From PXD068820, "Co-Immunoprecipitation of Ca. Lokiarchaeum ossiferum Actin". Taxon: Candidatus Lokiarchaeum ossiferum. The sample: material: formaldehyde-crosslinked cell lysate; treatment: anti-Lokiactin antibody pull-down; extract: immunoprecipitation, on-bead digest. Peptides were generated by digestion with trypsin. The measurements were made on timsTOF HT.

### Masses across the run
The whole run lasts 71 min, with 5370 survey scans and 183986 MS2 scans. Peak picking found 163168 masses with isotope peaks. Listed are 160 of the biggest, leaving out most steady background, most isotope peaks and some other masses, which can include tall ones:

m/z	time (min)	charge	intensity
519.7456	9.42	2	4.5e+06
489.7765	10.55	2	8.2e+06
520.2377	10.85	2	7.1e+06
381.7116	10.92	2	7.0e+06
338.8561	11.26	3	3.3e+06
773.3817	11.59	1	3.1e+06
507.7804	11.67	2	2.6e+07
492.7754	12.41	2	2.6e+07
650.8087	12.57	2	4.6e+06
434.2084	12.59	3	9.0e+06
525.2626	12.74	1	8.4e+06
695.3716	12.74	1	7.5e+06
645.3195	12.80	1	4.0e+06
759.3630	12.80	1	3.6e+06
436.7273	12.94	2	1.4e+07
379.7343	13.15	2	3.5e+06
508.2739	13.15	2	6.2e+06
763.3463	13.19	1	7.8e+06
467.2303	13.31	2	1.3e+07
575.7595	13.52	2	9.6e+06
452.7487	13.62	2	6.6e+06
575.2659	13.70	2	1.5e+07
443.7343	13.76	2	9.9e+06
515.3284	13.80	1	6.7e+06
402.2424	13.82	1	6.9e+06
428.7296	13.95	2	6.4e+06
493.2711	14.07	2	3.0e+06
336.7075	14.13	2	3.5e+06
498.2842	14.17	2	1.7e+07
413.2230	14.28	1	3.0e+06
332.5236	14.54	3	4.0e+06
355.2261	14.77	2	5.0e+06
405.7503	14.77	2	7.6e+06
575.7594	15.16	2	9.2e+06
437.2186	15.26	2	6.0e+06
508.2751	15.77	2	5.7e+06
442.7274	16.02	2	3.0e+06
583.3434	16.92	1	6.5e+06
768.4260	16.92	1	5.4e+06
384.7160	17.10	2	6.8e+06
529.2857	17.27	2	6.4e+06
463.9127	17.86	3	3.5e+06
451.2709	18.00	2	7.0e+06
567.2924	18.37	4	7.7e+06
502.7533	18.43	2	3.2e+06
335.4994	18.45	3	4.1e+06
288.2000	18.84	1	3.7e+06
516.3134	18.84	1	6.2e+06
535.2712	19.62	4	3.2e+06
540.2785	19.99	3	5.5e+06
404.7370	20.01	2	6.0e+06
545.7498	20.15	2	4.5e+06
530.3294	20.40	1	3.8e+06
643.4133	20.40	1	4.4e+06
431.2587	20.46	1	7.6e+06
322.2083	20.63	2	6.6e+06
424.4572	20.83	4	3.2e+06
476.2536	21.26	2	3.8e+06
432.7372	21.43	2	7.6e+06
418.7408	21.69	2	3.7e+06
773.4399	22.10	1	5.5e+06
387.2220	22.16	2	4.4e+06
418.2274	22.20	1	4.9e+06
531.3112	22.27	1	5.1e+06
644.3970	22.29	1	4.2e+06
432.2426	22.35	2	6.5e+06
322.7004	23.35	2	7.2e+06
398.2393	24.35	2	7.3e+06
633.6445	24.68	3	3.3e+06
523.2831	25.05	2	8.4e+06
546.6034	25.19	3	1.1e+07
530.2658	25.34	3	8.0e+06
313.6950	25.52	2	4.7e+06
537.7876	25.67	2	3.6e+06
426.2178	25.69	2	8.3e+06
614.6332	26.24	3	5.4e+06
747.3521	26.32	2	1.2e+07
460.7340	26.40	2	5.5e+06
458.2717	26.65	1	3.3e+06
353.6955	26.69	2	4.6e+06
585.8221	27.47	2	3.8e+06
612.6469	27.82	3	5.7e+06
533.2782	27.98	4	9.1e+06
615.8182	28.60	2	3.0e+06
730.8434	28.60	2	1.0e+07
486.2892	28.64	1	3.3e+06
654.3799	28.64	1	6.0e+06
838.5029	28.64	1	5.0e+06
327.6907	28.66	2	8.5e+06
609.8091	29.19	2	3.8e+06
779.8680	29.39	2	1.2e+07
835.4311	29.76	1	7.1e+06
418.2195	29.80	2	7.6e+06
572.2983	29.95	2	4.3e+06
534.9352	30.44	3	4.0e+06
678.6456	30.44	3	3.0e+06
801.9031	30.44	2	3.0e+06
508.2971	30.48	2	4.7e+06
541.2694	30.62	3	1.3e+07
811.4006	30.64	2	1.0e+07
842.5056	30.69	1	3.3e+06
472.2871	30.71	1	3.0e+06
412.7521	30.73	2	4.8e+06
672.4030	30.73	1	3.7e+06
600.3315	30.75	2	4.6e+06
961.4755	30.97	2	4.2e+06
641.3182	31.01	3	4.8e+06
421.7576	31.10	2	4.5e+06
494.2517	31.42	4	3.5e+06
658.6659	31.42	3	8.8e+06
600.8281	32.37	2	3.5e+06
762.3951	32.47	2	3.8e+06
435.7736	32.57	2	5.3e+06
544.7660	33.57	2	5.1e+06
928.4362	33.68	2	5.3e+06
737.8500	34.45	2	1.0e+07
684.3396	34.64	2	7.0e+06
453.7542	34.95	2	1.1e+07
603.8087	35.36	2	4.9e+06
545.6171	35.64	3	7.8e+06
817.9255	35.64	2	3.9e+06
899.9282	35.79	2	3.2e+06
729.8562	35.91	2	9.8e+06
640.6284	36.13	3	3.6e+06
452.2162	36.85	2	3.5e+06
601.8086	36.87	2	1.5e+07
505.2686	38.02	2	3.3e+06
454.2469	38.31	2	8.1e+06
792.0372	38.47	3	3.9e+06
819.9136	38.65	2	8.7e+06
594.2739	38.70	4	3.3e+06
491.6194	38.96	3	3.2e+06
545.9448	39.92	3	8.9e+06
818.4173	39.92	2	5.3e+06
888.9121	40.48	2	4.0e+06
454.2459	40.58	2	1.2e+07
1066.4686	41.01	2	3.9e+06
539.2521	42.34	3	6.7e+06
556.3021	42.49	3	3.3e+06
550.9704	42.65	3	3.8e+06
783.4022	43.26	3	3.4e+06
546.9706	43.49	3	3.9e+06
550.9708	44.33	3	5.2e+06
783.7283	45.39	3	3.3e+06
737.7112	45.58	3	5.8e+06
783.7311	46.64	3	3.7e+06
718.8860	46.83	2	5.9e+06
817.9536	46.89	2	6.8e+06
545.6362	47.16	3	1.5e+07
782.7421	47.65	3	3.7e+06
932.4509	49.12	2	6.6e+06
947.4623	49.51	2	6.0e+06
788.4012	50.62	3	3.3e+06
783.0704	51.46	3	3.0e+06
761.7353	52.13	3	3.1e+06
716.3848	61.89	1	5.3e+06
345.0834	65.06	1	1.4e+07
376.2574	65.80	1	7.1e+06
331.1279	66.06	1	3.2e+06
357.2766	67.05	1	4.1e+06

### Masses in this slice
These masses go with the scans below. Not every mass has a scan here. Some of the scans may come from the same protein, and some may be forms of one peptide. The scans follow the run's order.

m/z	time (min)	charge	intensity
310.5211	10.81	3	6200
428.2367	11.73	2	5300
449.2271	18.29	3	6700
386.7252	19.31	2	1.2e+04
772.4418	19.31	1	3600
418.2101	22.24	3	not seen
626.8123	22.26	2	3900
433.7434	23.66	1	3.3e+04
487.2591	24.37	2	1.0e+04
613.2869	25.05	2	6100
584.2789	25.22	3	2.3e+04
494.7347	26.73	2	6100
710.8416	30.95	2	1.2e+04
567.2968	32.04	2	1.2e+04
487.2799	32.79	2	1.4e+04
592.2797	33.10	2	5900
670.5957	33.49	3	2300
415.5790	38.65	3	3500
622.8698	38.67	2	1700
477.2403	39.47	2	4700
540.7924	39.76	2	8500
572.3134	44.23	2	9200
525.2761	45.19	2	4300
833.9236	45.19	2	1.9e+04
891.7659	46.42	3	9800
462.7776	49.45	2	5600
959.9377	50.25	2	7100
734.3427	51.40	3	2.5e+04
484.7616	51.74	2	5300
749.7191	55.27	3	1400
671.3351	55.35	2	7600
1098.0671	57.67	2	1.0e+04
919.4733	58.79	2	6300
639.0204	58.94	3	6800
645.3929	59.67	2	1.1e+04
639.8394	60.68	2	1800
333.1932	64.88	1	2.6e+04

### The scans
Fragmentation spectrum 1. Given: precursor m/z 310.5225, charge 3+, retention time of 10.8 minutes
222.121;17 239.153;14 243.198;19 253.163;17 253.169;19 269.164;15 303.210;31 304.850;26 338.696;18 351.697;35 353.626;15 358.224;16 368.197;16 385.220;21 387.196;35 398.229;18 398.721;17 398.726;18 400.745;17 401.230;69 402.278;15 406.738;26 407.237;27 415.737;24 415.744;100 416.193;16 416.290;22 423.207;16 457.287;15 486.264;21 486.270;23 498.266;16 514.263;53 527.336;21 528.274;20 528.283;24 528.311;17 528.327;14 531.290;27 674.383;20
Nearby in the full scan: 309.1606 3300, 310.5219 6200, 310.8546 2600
Candidates:
- VREEIRK: fairly high
Protein: DZANK-type domain-containing protein (NEF87_003544, A0ABY6HUS9)
Peak assignments: y2+ (303.21), y3+ (416.29), y5+ (674.38), y6++ (415.74), b3+ (385.22), b4+ (514.26), y4-H2O+ (527.34), y4-NH3+ (528.31), y6-H2O++ (406.74), y6-NH3++ (407.24), b2-NH3+ (239.15), b3-NH3+ (368.20), a4+ (486.26), parent-NH3+++ (304.85), internal REEI (528.27)

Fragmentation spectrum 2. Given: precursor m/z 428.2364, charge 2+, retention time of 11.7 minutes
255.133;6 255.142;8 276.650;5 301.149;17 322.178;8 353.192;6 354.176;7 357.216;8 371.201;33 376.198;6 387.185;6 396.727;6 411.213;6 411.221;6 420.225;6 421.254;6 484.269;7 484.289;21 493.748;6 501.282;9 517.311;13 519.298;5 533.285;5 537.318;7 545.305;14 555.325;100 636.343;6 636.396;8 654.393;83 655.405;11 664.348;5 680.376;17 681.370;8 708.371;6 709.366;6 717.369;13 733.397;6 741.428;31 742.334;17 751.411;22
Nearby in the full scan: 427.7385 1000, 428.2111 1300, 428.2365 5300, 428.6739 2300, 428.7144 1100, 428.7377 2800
Candidates:
- NSVAIHSK: high
Protein: Uncharacterized protein (NEF87_002707, A0ABY6HU78)
Peak assignments: y3+ (371.20), y4+ (484.29), y5+ (555.33), y6+ (654.39), y7+ (741.43), b3+ (301.15), b7+ (709.37), y3-H2O+ (353.19), y5-H2O+ (537.32), b4-H2O+ (354.18), a7+ (681.37), internal VAIH (421.25)

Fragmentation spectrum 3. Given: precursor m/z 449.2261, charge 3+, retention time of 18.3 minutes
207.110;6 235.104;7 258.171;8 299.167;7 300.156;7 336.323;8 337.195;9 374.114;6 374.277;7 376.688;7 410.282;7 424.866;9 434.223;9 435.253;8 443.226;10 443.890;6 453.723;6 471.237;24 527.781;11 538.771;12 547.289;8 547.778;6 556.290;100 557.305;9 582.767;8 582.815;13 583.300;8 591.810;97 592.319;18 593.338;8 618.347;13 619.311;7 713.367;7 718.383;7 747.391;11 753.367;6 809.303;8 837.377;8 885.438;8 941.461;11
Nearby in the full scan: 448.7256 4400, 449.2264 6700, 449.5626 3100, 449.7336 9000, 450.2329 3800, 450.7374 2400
Candidates:
- YAGIGHEEDVKK: high
Protein: Aminopeptidase (NEF87_002582, A0ABY6HVA7)
Peak assignments: y3+ (374.28), y5+ (618.35), y6+ (747.39), y8+ (941.46), y8++ (471.24), y9++ (527.78), y10++ (556.29), y11++ (591.81), b2+ (235.10), b6++ (300.16), y10-H2O++ (547.29), y10-NH3++ (547.78), y11-H2O++ (582.82), y11-NH3++ (583.30), a2+ (207.11), parent-H2O+++ (443.23)

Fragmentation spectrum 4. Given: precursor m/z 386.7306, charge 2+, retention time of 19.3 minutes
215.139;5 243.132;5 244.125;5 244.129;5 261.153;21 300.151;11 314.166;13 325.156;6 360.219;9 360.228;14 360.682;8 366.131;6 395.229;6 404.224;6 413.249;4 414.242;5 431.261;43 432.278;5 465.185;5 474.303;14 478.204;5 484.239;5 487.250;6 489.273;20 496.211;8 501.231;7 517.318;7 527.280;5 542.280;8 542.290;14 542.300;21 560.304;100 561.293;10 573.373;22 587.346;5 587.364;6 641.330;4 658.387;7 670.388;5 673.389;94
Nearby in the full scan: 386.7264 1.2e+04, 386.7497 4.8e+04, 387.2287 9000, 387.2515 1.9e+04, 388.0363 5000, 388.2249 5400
Candidates:
- VLEAVNK: fairly high
Protein: Chemotaxis protein CheY (NEF87_000982, A0ABY6HP83)
Peak assignments: y2+ (261.15), y3+ (360.23), y4+ (431.26), y5+ (560.30), y6+ (673.39), y2-NH3+ (244.13), y4-H2O+ (413.25), y4-NH3+ (414.24), y5-H2O+ (542.29), b4-H2O+ (395.23)

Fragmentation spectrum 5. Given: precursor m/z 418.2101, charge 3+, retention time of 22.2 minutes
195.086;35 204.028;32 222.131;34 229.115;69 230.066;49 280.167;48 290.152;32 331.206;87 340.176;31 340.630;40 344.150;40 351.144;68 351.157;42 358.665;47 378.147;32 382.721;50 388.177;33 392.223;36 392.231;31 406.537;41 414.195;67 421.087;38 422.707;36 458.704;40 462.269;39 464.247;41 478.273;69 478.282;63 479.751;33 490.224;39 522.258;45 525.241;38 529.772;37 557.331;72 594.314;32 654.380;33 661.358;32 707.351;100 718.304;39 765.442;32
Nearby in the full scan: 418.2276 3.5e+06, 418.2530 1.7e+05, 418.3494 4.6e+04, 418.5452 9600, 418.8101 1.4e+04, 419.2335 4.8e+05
Candidates:
- GHTLHNDFGVR: high
Protein: Methionine aminopeptidase 1, mitochondrial (NEF87_004617, A0ABY6HXT1)
Peak assignments: y3+ (331.21), y4+ (478.27), y6+ (707.35), y7++ (422.71), y9++ (529.77), b2+ (195.09), b7++ (388.18), b9++ (490.22), y7-NH3++ (414.20)

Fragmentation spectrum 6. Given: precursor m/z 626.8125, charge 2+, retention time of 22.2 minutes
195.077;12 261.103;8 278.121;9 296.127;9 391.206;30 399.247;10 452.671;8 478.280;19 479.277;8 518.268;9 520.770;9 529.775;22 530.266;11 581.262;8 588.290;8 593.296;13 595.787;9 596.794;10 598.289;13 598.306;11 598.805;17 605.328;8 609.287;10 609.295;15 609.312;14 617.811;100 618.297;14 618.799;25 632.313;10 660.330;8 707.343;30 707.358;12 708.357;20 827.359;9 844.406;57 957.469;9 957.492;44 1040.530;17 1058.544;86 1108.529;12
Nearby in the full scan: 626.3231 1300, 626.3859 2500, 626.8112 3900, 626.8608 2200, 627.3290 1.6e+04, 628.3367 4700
The same neutral mass as scan 5, at another charge and at about the same time. Shared peaks include that scan's y4+, y6+ and y9++.
Candidates:
- GHTLHNDFGVR: high
Protein: Methionine aminopeptidase 1, mitochondrial (NEF87_004617, A0ABY6HXT1)
Peak assignments: y4+ (478.28), y5+ (593.30), y6+ (707.34), y7+ (844.41), y8+ (957.49), y9+ (1058.54), y9++ (529.78), y10++ (598.31), b6+ (660.33), y9-H2O+ (1040.53), y9-H2O++ (520.77), b3-H2O+ (278.12), b4-H2O+ (391.21), parent-H2O++ (617.81), parent-NH3++ (618.30)

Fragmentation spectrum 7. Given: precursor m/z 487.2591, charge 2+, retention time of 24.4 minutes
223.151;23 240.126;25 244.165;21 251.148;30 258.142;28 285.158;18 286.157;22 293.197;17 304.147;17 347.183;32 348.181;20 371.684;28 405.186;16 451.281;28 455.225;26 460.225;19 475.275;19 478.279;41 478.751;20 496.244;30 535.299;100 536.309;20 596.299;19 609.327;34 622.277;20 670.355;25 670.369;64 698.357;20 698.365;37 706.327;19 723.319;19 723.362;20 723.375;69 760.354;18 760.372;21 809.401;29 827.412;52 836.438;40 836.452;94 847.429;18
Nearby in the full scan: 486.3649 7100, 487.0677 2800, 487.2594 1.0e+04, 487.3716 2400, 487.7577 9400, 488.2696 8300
Candidates:
- HLNLGYEK: high
Protein: phenylalanine--tRNA ligase (NEF87_002480, A0ABY6HRR1)
Peak assignments: y4+ (496.24), y5+ (609.33), y6+ (723.36), y7+ (836.45), b2+ (251.15), b4+ (478.28), b5+ (535.30), b6+ (698.37), b7+ (827.41), y2-H2O+ (258.14), y6-NH3+ (706.33), b3-H2O+ (347.18), b7-H2O+ (809.40), a2+ (223.15), a6+ (670.37), parent-NH3++ (478.75), internal NLG (285.16)

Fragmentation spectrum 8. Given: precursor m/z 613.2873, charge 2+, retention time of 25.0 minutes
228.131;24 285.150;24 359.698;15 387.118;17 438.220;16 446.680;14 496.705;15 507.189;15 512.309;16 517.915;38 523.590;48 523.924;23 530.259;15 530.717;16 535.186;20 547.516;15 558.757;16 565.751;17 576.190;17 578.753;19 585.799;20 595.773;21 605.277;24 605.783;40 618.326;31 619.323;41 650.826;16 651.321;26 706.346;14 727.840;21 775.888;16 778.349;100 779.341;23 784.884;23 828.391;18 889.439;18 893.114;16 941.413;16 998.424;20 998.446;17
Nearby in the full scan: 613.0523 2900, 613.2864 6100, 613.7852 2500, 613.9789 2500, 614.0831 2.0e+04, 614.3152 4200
Candidates:
- LNGYC[Carbamidomethyl]SDIQR: fairly high
Protein: Methionine aminopeptidase 1, mitochondrial (NEF87_004617, A0ABY6HXT1)
Peak assignments: y5+ (618.33), y6+ (778.35), y7+ (941.41), y8+ (998.45), b2+ (228.13)

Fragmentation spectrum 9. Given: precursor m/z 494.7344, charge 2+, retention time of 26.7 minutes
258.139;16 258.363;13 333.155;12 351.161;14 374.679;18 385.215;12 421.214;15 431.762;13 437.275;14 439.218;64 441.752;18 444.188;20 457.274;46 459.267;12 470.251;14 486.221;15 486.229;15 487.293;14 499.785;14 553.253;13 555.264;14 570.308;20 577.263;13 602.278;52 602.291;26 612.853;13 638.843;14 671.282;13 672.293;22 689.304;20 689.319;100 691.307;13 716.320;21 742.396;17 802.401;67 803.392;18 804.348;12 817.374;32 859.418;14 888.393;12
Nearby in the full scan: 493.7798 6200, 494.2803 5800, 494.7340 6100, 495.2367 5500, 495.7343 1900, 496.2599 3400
Candidates:
- EGLSYYEK: fairly high
Protein: phenylalanine--tRNA ligase (NEF87_002480, A0ABY6HRR1)
Peak assignments: y3+ (439.22), y4+ (602.28), y5+ (689.32), y6+ (802.40), y7+ (859.42), y3-H2O+ (421.21), y5-NH3+ (672.29), parent-NH3++ (486.22)

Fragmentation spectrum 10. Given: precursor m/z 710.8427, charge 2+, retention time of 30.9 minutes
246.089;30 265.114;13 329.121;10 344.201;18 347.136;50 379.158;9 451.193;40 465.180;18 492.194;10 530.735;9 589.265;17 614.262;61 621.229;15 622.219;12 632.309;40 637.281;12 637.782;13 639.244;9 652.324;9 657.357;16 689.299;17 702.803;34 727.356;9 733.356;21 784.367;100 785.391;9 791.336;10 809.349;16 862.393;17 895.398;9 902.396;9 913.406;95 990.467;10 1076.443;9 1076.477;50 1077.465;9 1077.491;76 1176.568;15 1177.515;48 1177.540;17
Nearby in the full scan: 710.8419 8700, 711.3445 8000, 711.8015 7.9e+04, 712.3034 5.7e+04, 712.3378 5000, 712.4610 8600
Candidates:
- MLVSQETPEMQK: high
Protein: Aminopeptidase (NEF87_002582, A0ABY6HVA7)
Peak assignments: y5+ (632.31), y6+ (733.36), y7+ (862.39), y8+ (990.47), y9+ (1077.49), y10+ (1176.57), b3+ (344.20), y9-NH3++ (530.74)
Probable co-eluting peptide: MNTYEGIYGSC[Carbamidomethyl]K [z=2] - y5+ (614.26), b5+ (639.24), y7+ (784.37), b7+ (809.35), y8+ (913.41), y9+ (1076.48), y10+ (1177.52)

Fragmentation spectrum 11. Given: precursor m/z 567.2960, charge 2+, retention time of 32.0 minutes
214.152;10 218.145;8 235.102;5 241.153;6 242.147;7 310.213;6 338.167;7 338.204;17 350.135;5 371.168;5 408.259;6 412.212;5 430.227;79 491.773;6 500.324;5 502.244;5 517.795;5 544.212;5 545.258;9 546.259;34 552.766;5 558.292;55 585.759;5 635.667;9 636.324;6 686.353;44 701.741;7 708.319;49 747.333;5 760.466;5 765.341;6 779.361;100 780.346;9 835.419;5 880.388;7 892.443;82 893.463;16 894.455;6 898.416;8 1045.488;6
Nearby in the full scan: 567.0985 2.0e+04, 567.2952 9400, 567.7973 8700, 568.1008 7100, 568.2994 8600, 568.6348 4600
Candidates:
- QIIAYDPDAK: high
Protein: Chemotaxis protein CheY (NEF87_000982, A0ABY6HP83)
Peak assignments: y4+ (430.23), y5+ (545.26), y6+ (708.32), y7+ (779.36), y8+ (892.44), b2+ (242.15), y4-H2O+ (412.21), b3-NH3+ (338.20), b4-H2O+ (408.26), b6-H2O+ (686.35), b8-H2O+ (898.42), a2+ (214.15), parent-H2O++ (558.29), internal AYD (350.14)

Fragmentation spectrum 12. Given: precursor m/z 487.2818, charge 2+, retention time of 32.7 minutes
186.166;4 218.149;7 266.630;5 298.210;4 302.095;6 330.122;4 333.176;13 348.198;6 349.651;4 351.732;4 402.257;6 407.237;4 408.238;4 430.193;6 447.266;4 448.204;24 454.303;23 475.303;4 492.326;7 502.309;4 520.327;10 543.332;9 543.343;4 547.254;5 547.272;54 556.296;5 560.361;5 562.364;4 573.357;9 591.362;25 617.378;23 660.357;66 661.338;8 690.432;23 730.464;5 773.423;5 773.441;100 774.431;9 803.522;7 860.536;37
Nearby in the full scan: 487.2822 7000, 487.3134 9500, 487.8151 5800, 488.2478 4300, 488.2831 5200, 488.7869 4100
Candidates:
- TVLIVDDAK: high
Protein: Chemotaxis protein CheY (NEF87_000982, A0ABY6HP83)
Peak assignments: y2+ (218.15), y3+ (333.18), y4+ (448.20), y5+ (547.27), y6+ (660.36), y7+ (773.44), y4-H2O+ (430.19)
Probable co-eluting peptide: LGLVHPLPK [z=2] - y4+ (454.30), b5+ (520.33), y5+ (591.36), b6+ (617.38), y6+ (690.43), b7+ (730.46), y8+ (860.54)

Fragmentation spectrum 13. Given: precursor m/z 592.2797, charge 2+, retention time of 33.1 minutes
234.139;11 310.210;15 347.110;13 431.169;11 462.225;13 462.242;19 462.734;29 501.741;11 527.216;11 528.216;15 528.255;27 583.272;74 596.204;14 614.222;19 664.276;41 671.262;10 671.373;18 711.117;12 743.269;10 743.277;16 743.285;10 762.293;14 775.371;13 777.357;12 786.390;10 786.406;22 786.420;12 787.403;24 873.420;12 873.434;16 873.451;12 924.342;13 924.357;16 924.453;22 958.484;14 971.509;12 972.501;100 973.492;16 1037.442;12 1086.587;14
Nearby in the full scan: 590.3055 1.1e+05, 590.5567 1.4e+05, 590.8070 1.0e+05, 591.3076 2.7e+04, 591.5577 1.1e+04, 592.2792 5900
Candidates:
- EMHDTFYLK: high
Protein: phenylalanine--tRNA ligase (NEF87_002480, A0ABY6HRR1)
Peak assignments: y5+ (671.37), y6+ (786.41), y7++ (462.24), b5+ (614.22), b7+ (924.36), b8+ (1037.44), b5-H2O+ (596.20), b6-H2O+ (743.29), parent-H2O++ (583.27), internal DTFY (527.22)

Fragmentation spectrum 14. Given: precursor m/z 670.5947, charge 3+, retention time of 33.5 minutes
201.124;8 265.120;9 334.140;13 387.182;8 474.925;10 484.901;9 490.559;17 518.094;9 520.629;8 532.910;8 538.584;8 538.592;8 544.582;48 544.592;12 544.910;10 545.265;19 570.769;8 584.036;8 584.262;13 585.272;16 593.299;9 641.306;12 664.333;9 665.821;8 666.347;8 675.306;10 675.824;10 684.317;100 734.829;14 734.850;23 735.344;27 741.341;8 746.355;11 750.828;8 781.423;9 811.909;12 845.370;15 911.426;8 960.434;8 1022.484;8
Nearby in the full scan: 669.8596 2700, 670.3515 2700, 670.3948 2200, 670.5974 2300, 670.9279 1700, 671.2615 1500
Candidates: no confident match

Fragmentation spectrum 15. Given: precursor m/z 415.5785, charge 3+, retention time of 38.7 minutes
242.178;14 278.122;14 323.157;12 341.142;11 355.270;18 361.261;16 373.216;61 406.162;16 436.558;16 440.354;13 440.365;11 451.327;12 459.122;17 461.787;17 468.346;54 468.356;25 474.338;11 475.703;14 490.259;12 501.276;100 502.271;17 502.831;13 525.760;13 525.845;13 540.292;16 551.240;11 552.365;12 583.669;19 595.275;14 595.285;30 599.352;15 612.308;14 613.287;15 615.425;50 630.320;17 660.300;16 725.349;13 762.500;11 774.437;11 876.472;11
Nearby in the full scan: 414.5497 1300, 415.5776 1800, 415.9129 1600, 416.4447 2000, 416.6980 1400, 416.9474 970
Candidates:
- KLIIFEQTPR: fairly high
Protein: Aminopeptidase (NEF87_002582, A0ABY6HVA7)
Peak assignments: y3+ (373.22), y4+ (501.28), y5+ (630.32), b3+ (355.27), b4+ (468.36), b5+ (615.43), y5-H2O+ (612.31), y5-NH3+ (613.29), b4-NH3+ (451.33)

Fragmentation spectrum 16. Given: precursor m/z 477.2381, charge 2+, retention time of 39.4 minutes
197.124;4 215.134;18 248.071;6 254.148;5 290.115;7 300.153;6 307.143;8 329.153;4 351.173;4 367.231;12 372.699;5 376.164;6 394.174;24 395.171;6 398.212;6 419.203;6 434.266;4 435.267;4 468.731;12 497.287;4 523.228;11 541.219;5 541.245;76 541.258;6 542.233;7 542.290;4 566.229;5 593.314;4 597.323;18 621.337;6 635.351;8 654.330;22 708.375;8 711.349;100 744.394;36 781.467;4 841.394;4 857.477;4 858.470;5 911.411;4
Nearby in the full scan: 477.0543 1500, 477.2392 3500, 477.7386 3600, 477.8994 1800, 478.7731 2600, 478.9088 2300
Candidates:
- ELGIFSC[Carbamidomethyl]K: high
Protein: Aminopeptidase (NEF87_002582, A0ABY6HVA7)
Peak assignments: y2+ (307.14), y3+ (394.17), y4+ (541.25), y5+ (654.33), y6+ (711.35), b3+ (300.15), y2-NH3+ (290.12), y3-H2O+ (376.16), y4-H2O+ (523.23), b5-H2O+ (542.29), parent-NH3++ (468.73), internal SC[Carbamidomethyl] (248.07)

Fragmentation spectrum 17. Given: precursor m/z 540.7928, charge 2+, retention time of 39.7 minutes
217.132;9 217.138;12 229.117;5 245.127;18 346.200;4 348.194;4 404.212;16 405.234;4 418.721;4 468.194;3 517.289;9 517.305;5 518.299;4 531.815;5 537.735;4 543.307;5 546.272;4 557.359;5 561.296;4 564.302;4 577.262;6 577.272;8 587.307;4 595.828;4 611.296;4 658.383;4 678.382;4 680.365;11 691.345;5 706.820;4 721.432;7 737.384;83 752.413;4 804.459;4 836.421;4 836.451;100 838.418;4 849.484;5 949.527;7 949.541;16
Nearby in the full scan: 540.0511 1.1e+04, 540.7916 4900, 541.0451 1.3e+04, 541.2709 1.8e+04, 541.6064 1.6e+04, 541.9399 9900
Candidates:
- MLVGYLGAEK: high
Protein: Aminopeptidase (NEF87_002582, A0ABY6HVA7)
Peak assignments: y4+ (404.21), y5+ (517.31), y6+ (680.37), y7+ (737.38), y8+ (836.45), y8++ (418.72), y9+ (949.54), b2+ (245.13), b5-H2O+ (546.27), a2+ (217.14)

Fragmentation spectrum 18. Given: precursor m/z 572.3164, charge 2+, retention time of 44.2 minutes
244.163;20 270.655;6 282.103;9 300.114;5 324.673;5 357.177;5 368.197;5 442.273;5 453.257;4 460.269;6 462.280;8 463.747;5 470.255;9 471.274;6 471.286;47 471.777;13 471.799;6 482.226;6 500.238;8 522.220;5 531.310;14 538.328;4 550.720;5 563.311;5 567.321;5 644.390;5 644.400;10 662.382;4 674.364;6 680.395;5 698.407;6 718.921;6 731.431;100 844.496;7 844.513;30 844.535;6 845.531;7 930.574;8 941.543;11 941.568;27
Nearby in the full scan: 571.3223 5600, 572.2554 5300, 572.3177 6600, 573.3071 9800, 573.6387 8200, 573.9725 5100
Candidates:
- DSPLSLSSIPK: high
Protein: phenylalanine--tRNA ligase (NEF87_002480, A0ABY6HRR1)
Peak assignments: y2+ (244.16), y5+ (531.31), y6+ (644.40), y7+ (731.43), y8+ (844.51), y9+ (941.57), y9++ (471.29), b3+ (300.11), b5+ (500.24), y9-H2O++ (462.28), b5-H2O+ (482.23), parent-H2O++ (563.31)

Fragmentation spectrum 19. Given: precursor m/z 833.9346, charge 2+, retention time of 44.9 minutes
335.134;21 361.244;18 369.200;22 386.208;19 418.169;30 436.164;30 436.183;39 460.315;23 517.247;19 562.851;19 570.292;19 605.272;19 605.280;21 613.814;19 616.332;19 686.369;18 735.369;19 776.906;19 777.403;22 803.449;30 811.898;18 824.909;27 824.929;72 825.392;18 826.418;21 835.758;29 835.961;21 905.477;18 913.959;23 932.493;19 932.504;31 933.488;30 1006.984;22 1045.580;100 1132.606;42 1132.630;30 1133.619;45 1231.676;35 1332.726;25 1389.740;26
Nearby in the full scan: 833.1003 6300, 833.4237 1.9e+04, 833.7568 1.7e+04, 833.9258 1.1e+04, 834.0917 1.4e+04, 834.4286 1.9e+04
Candidates:
- NYGTVSLEEDVVITK: high
Protein: Methionine aminopeptidase 1, mitochondrial (NEF87_004617, A0ABY6HXT1)
Peak assignments: y3+ (361.24), y4+ (460.32), y7+ (803.45), y8+ (932.49), y9+ (1045.58), y10+ (1132.61), y11+ (1231.68), y12+ (1332.73), y13+ (1389.74), y14++ (776.91), b3+ (335.13), b4+ (436.18), b7+ (735.37), y13-H2O++ (686.37), b4-H2O+ (418.17), b5-H2O+ (517.25), parent-H2O++ (824.93), y14++ M+1 (777.40), y10+ M+1 (1133.62)

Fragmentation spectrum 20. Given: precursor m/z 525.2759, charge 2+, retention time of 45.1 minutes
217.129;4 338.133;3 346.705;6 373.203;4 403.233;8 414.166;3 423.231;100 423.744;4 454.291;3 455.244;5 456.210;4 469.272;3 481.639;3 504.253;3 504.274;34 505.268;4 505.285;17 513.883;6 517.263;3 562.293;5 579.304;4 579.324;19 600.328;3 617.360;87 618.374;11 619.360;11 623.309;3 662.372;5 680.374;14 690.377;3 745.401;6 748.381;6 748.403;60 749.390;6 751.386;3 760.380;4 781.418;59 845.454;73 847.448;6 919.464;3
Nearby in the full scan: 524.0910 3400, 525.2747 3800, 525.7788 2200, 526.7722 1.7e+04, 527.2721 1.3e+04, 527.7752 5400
Candidates:
- GFPMITVER: fairly high
Protein: Aminopeptidase (NEF87_002582, A0ABY6HVA7)
Peak assignments: y3+ (403.23), y4+ (504.27), y5+ (617.36), y6+ (748.40), y7+ (845.45), y7++ (423.23), y5-NH3+ (600.33)

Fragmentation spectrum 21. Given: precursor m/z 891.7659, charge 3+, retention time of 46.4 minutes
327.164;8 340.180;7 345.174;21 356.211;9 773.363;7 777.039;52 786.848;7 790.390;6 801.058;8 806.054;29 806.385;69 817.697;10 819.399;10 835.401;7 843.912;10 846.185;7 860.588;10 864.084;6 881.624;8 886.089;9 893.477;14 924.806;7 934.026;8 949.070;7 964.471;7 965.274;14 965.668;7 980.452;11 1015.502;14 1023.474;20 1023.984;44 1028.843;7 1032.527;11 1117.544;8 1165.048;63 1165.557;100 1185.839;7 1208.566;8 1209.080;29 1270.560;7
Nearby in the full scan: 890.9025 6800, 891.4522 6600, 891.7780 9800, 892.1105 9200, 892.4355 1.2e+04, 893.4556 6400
Candidates:
- SGISPSVSTTSSSIISDLSC[Carbamidomethyl]QSC[Carbamidomethyl]GKK: low
Protein: DZANK-type domain-containing protein (NEF87_003544, A0ABY6HUS9), if the peptide is right
Peak assignments: y15++ (835.40), y19++ (1023.47), y22++ (1165.05), y23++ (1208.57), b4+ (345.17), b4-H2O+ (327.16), parent-NH3+++ (886.09), y19++ M+1 (1023.98), y22++ M+1 (1165.56)

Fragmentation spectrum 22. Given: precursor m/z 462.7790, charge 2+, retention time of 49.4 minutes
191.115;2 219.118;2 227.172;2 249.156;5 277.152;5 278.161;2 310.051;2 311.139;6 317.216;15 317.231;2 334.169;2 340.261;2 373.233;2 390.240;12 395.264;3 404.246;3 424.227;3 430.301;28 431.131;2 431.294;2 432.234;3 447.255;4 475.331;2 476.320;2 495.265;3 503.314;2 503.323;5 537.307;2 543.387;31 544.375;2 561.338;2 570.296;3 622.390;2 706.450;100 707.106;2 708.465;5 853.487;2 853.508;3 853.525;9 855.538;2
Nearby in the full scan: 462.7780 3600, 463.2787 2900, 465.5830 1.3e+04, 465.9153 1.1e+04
Candidates:
- AFYIILGK: high
Protein: DZANK-type domain-containing protein (NEF87_003544, A0ABY6HUS9)
Peak assignments: y3+ (317.22), y4+ (430.30), y5+ (543.39), y6+ (706.45), y7+ (853.53), b4+ (495.27), a2+ (191.12), internal YI (277.15), internal FY (311.14), internal IIL (340.26), internal YII (390.24), internal YIIL (503.32), internal FYII (537.31)

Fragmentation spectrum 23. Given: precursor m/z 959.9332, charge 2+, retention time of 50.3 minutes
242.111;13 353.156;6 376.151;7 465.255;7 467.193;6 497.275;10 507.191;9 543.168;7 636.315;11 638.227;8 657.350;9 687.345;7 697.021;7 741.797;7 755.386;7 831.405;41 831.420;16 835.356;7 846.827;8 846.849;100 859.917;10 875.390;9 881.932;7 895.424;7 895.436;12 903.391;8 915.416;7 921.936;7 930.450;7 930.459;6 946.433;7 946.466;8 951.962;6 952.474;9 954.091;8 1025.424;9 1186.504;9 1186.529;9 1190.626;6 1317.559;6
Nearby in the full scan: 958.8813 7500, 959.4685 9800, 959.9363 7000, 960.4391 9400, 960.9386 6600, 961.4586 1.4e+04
Candidates:
- ILPDYMMC[Carbamidomethyl]PYC[Carbamidomethyl]GTGLK: fairly high
Protein: DZANK-type domain-containing protein (NEF87_003544, A0ABY6HUS9)
Peak assignments: y8+ (895.44), y10+ (1186.50), y11+ (1317.56), y14++ (846.85), y15++ (903.39), internal PDY (376.15), internal PDYM (507.19)

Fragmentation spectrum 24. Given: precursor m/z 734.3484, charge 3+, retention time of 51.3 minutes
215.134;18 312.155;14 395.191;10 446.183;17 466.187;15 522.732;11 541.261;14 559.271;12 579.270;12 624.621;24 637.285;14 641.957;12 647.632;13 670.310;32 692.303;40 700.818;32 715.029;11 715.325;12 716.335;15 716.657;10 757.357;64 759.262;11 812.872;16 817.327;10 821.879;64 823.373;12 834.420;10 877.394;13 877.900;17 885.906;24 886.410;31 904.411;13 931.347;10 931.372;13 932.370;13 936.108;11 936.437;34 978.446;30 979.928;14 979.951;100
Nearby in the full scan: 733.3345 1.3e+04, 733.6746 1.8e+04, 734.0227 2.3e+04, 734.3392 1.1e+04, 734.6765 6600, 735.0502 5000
Candidates:
- ELSTQEIQDIINDC[Carbamidomethyl]THER: high
Protein: AMP phosphorylase (NEF87_004614, A0ABY6I0V2)
Peak assignments: y6+ (817.33), y7+ (931.37), y7++ (466.19), y8++ (522.73), y9++ (579.27), y11++ (700.82), y12++ (757.36), y13++ (821.88), y14++ (885.91), y15++ (936.44), y15+++ (624.62), y16++ (979.95), b5+ (559.27), y11-NH3++ (692.30), y13-H2O++ (812.87), y14-NH3++ (877.39), b3-H2O+ (312.16), b5-H2O+ (541.26), b6-H2O+ (670.31), y14-NH3++ M+1 (877.90), y14++ M+1 (886.41), y7+ M+1 (932.37)

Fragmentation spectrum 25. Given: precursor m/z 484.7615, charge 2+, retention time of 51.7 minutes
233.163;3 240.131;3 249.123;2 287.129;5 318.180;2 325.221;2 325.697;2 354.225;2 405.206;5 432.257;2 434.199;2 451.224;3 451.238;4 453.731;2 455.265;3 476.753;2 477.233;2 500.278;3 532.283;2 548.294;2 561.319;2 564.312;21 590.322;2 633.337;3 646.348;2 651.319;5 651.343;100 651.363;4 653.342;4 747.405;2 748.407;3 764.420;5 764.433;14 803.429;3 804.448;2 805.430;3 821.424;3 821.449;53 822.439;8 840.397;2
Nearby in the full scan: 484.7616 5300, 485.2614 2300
Candidates:
- FGISLFER: high
Protein: Aminopeptidase (NEF87_002582, A0ABY6HVA7)
Peak assignments: y3+ (451.22), y4+ (564.31), y5+ (651.34), y6+ (764.43), y7+ (821.45), b3+ (318.18), b4+ (405.21), y3-NH3+ (434.20), y5-H2O+ (633.34), y6-NH3+ (747.41), y7-H2O+ (803.43), internal SLFE (477.23)

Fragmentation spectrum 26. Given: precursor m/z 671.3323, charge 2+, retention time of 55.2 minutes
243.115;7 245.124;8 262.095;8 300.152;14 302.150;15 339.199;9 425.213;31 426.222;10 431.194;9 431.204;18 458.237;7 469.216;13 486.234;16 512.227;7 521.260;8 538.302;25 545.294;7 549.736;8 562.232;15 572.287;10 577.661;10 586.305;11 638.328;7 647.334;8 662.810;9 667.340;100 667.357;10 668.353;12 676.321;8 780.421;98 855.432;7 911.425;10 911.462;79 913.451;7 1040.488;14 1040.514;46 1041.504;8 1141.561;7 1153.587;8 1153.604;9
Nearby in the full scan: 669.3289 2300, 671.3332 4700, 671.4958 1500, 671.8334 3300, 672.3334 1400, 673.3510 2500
Candidates:
- MGLEMLEIYSR: high
Protein: Aminopeptidase (NEF87_002582, A0ABY6HVA7)
Peak assignments: y3+ (425.21), y4+ (538.30), y5+ (667.34), y6+ (780.42), y7+ (911.46), y8+ (1040.51), y9+ (1153.59), b3+ (302.15), b4+ (431.19), b5+ (562.23), y2-NH3+ (245.12), parent-NH3++ (662.81), internal GLE (300.15)

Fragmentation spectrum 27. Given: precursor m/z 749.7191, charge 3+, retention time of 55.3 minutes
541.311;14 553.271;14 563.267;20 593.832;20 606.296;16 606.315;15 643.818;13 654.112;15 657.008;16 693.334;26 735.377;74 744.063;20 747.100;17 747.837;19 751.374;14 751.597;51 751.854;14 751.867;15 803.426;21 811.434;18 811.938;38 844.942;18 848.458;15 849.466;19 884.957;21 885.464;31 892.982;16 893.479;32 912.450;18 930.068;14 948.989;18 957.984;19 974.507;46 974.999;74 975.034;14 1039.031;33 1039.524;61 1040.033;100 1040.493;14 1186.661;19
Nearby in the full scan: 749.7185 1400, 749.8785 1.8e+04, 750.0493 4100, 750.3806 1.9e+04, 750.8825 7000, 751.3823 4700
Candidates:
- AVEYYNAHLPQILGGMTLEK: fairly high
Protein: AMP phosphorylase (NEF87_004614, A0ABY6I0V2)
Peak assignments: y7+ (735.38), y8+ (848.46), y11+ (1186.66), y11++ (593.83), y15++ (811.43), y16++ (892.98), y17++ (974.51), y18++ (1039.03), b11++ (643.82), parent-NH3+++ (744.06), y16++ M+1 (893.48), y18++ M+1 (1039.52), y18++ M+2 (1040.03)

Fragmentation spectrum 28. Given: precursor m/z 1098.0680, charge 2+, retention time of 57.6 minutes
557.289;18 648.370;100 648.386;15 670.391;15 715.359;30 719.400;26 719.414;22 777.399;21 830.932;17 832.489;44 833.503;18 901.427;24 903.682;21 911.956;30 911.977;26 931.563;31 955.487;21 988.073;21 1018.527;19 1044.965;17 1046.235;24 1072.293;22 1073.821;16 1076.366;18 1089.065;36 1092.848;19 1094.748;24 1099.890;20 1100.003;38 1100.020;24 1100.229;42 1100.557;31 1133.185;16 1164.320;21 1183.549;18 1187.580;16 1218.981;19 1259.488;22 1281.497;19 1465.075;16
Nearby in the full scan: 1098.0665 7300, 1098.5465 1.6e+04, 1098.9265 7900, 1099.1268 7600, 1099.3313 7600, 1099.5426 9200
Candidates:
- AITSPSGTADSFEVLAPVAFSK: fairly high
Protein: AMP phosphorylase (NEF87_004614, A0ABY6I0V2)
Peak assignments: y6+ (648.37), y7+ (719.41), y8+ (832.49), y9+ (931.56), y18++ (911.96), y19++ (955.49), b6+ (557.29), b8+ (715.36), b10+ (901.43), parent-H2O++ (1089.07)

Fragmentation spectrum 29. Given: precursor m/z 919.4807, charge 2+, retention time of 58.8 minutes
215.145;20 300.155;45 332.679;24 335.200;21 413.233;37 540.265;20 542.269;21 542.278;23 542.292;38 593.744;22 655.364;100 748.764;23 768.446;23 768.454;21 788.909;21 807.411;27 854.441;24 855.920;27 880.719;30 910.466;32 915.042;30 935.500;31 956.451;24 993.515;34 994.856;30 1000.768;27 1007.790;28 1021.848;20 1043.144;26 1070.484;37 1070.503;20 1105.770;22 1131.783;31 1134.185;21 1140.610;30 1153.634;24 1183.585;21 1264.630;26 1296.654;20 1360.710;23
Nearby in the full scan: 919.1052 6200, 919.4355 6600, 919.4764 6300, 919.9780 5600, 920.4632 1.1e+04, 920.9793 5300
Candidates:
- DLALEILNSGQAYTAMK: fairly high
Protein: AMP phosphorylase (NEF87_004614, A0ABY6I0V2)
Peak assignments: y9+ (956.45), y10+ (1070.50), y11+ (1183.59), y12+ (1296.65), b3+ (300.16), b4+ (413.23), b5+ (542.28), b6+ (655.36), b7+ (768.45), parent-H2O++ (910.47)

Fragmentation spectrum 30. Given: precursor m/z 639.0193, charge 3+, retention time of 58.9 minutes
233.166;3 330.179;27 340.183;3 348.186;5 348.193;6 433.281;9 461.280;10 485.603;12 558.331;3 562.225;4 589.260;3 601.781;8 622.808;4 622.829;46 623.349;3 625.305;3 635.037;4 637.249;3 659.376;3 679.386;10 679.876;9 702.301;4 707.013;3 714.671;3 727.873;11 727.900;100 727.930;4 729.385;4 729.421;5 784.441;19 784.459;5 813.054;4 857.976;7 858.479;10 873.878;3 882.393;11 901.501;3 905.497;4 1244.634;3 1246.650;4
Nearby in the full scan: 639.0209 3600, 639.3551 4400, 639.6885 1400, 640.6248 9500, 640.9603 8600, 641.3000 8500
Candidates:
- LSFIPLPQNHYIFIGR: fairly high
Protein: FHA domain-containing protein (NEF87_001988, A0ABY6HQB2)
Peak assignments: y7+ (905.50), y10+ (1244.63), y10++ (622.83), y12++ (727.90), y13++ (784.44), y14++ (857.98), y15++ (901.50), b3+ (348.19), b4+ (461.28), b5+ (558.33), b3-H2O+ (330.18), a4+ (433.28), y14++ M+1 (858.48)

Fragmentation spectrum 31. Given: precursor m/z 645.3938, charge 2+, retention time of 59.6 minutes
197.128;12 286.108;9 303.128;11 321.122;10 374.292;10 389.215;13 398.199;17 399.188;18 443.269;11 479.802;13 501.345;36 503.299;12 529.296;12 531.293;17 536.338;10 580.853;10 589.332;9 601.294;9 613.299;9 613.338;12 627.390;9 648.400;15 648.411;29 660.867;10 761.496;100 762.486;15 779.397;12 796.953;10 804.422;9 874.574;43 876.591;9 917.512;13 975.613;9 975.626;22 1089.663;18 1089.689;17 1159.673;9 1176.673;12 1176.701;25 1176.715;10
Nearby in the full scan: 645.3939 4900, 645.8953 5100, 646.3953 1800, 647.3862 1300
Candidates:
- ISNTLLFQIIK: high
Protein: Methionine aminopeptidase 1, mitochondrial (NEF87_004617, A0ABY6HXT1)
Peak assignments: y4+ (501.35), y5+ (648.41), y6+ (761.50), y7+ (874.57), y8+ (975.63), y9+ (1089.66), y10+ (1176.70), b5+ (529.30), b8+ (917.51), y8-NH3++ (479.80), y9-H2O++ (536.34), y10-NH3+ (1159.67), b4-H2O+ (398.20), b4-NH3+ (399.19), internal SNT (303.13)

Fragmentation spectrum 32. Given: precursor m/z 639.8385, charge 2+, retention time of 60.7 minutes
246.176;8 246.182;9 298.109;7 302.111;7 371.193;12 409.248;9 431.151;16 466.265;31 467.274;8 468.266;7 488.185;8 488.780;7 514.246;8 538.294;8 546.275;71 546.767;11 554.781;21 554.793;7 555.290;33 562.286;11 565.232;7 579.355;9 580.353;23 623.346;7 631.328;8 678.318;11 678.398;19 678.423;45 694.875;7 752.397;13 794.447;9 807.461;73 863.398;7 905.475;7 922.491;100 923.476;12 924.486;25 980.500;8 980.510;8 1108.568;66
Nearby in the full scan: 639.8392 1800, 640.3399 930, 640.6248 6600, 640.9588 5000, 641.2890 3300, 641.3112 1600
Candidates:
- GIWDEVIGYVK: high
Protein: Methionine aminopeptidase 1, mitochondrial (NEF87_004617, A0ABY6HXT1)
Peak assignments: y2+ (246.18), y3+ (409.25), y4+ (466.27), y5+ (579.36), y6+ (678.42), y7+ (807.46), y8+ (922.49), y9+ (1108.57), y9++ (554.79), y8-NH3+ (905.48), y9-NH3++ (546.28), parent-NH3++ (631.33)

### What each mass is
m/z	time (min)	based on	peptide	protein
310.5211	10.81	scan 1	VREEIRK	DZANK-type domain-containing protein (A0ABY6HUS9)
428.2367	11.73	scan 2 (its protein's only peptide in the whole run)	NSVAIHSK	Uncharacterized protein (A0ABY6HU78) (rests on one peptide)
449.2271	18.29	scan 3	YAGIGHEEDVKK	Aminopeptidase (A0ABY6HVA7)
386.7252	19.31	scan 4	VLEAVNK	Chemotaxis protein CheY (A0ABY6HP83)
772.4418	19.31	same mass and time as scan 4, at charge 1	VLEAVNK	Chemotaxis protein CheY (A0ABY6HP83)
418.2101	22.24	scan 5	GHTLHNDFGVR	Methionine aminopeptidase 1, mitochondrial (A0ABY6HXT1)
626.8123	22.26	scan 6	GHTLHNDFGVR	Methionine aminopeptidase 1, mitochondrial (A0ABY6HXT1)
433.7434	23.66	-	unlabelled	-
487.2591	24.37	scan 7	HLNLGYEK	phenylalanine--tRNA ligase (A0ABY6HRR1)
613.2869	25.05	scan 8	LNGYC[Carbamidomethyl]SDIQR	Methionine aminopeptidase 1, mitochondrial (A0ABY6HXT1)
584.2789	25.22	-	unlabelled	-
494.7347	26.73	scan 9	EGLSYYEK	phenylalanine--tRNA ligase (A0ABY6HRR1)
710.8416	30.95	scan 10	MLVSQETPEMQK	Aminopeptidase (A0ABY6HVA7)
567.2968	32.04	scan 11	QIIAYDPDAK	Chemotaxis protein CheY (A0ABY6HP83)
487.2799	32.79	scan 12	TVLIVDDAK	Chemotaxis protein CheY (A0ABY6HP83)
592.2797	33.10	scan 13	EMHDTFYLK	phenylalanine--tRNA ligase (A0ABY6HRR1)
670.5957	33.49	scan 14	unlabelled	-
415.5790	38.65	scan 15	KLIIFEQTPR	Aminopeptidase (A0ABY6HVA7)
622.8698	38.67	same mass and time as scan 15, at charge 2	KLIIFEQTPR	Aminopeptidase (A0ABY6HVA7)
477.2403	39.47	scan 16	ELGIFSC[Carbamidomethyl]K	Aminopeptidase (A0ABY6HVA7)
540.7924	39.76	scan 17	MLVGYLGAEK	Aminopeptidase (A0ABY6HVA7)
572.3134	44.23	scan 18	DSPLSLSSIPK	phenylalanine--tRNA ligase (A0ABY6HRR1)
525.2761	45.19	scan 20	GFPMITVER	Aminopeptidase (A0ABY6HVA7)
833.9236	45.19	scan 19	NYGTVSLEEDVVITK	Methionine aminopeptidase 1, mitochondrial (A0ABY6HXT1)
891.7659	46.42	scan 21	SGISPSVSTTSSSIISDLSC[Carbamidomethyl]QSC[Carbamidomethyl]GKK (uncertain)	DZANK-type domain-containing protein (A0ABY6HUS9), if the peptide is right
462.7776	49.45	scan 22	AFYIILGK	DZANK-type domain-containing protein (A0ABY6HUS9)
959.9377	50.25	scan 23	ILPDYMMC[Carbamidomethyl]PYC[Carbamidomethyl]GTGLK	DZANK-type domain-containing protein (A0ABY6HUS9)
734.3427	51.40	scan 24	ELSTQEIQDIINDC[Carbamidomethyl]THER	AMP phosphorylase (A0ABY6I0V2)
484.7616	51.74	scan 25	FGISLFER	Aminopeptidase (A0ABY6HVA7)
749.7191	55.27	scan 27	AVEYYNAHLPQILGGMTLEK	AMP phosphorylase (A0ABY6I0V2)
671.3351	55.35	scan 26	MGLEMLEIYSR	Aminopeptidase (A0ABY6HVA7)
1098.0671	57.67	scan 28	AITSPSGTADSFEVLAPVAFSK	AMP phosphorylase (A0ABY6I0V2)
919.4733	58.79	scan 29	DLALEILNSGQAYTAMK	AMP phosphorylase (A0ABY6I0V2)
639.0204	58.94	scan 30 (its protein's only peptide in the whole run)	LSFIPLPQNHYIFIGR	FHA domain-containing protein (A0ABY6HQB2) (rests on one peptide)
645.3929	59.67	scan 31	ISNTLLFQIIK	Methionine aminopeptidase 1, mitochondrial (A0ABY6HXT1)
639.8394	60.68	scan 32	GIWDEVIGYVK	Methionine aminopeptidase 1, mitochondrial (A0ABY6HXT1)
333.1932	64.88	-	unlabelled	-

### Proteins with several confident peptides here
- Scans 1, 22 and 23: 3 peptides of DZANK-type domain-containing protein (NEF87_003544, A0ABY6HUS9). These scans cover residues 129-143 and 222-237 of its 261 residues. Scan 21 may belong here too.
- Scans 3, 10, 15, 16, 17, 20, 25 and 26: 8 peptides of Aminopeptidase (NEF87_002582, A0ABY6HVA7). These scans cover residues 42-49, 168-177, 383-392, 438-446, 605-612, 691-702, 781-792 and 810-820 of its 822 residues.
- Scans 4, 11 and 12: 3 peptides of Chemotaxis protein CheY (NEF87_000982, A0ABY6HP83). These scans cover residues 9-17, 73-82 and 116-122 of its 125 residues.
- Scans 5, 6, 8, 19, 31 and 32: 5 peptides of Methionine aminopeptidase 1, mitochondrial (NEF87_004617, A0ABY6HXT1). These scans cover residues 33-43, 117-127, 274-294 and 401-415 of its 431 residues.
- Scans 7, 9, 13 and 18: 4 peptides of phenylalanine--tRNA ligase (NEF87_002480, A0ABY6HRR1). These scans cover residues 36-43, 73-80, 165-175 and 305-313 of its 524 residues.
- Scans 24, 27, 28 and 29: 4 peptides of AMP phosphorylase (NEF87_004614, A0ABY6I0V2). These scans cover residues 111-128, 207-228, 387-403 and 492-511 of its 512 residues.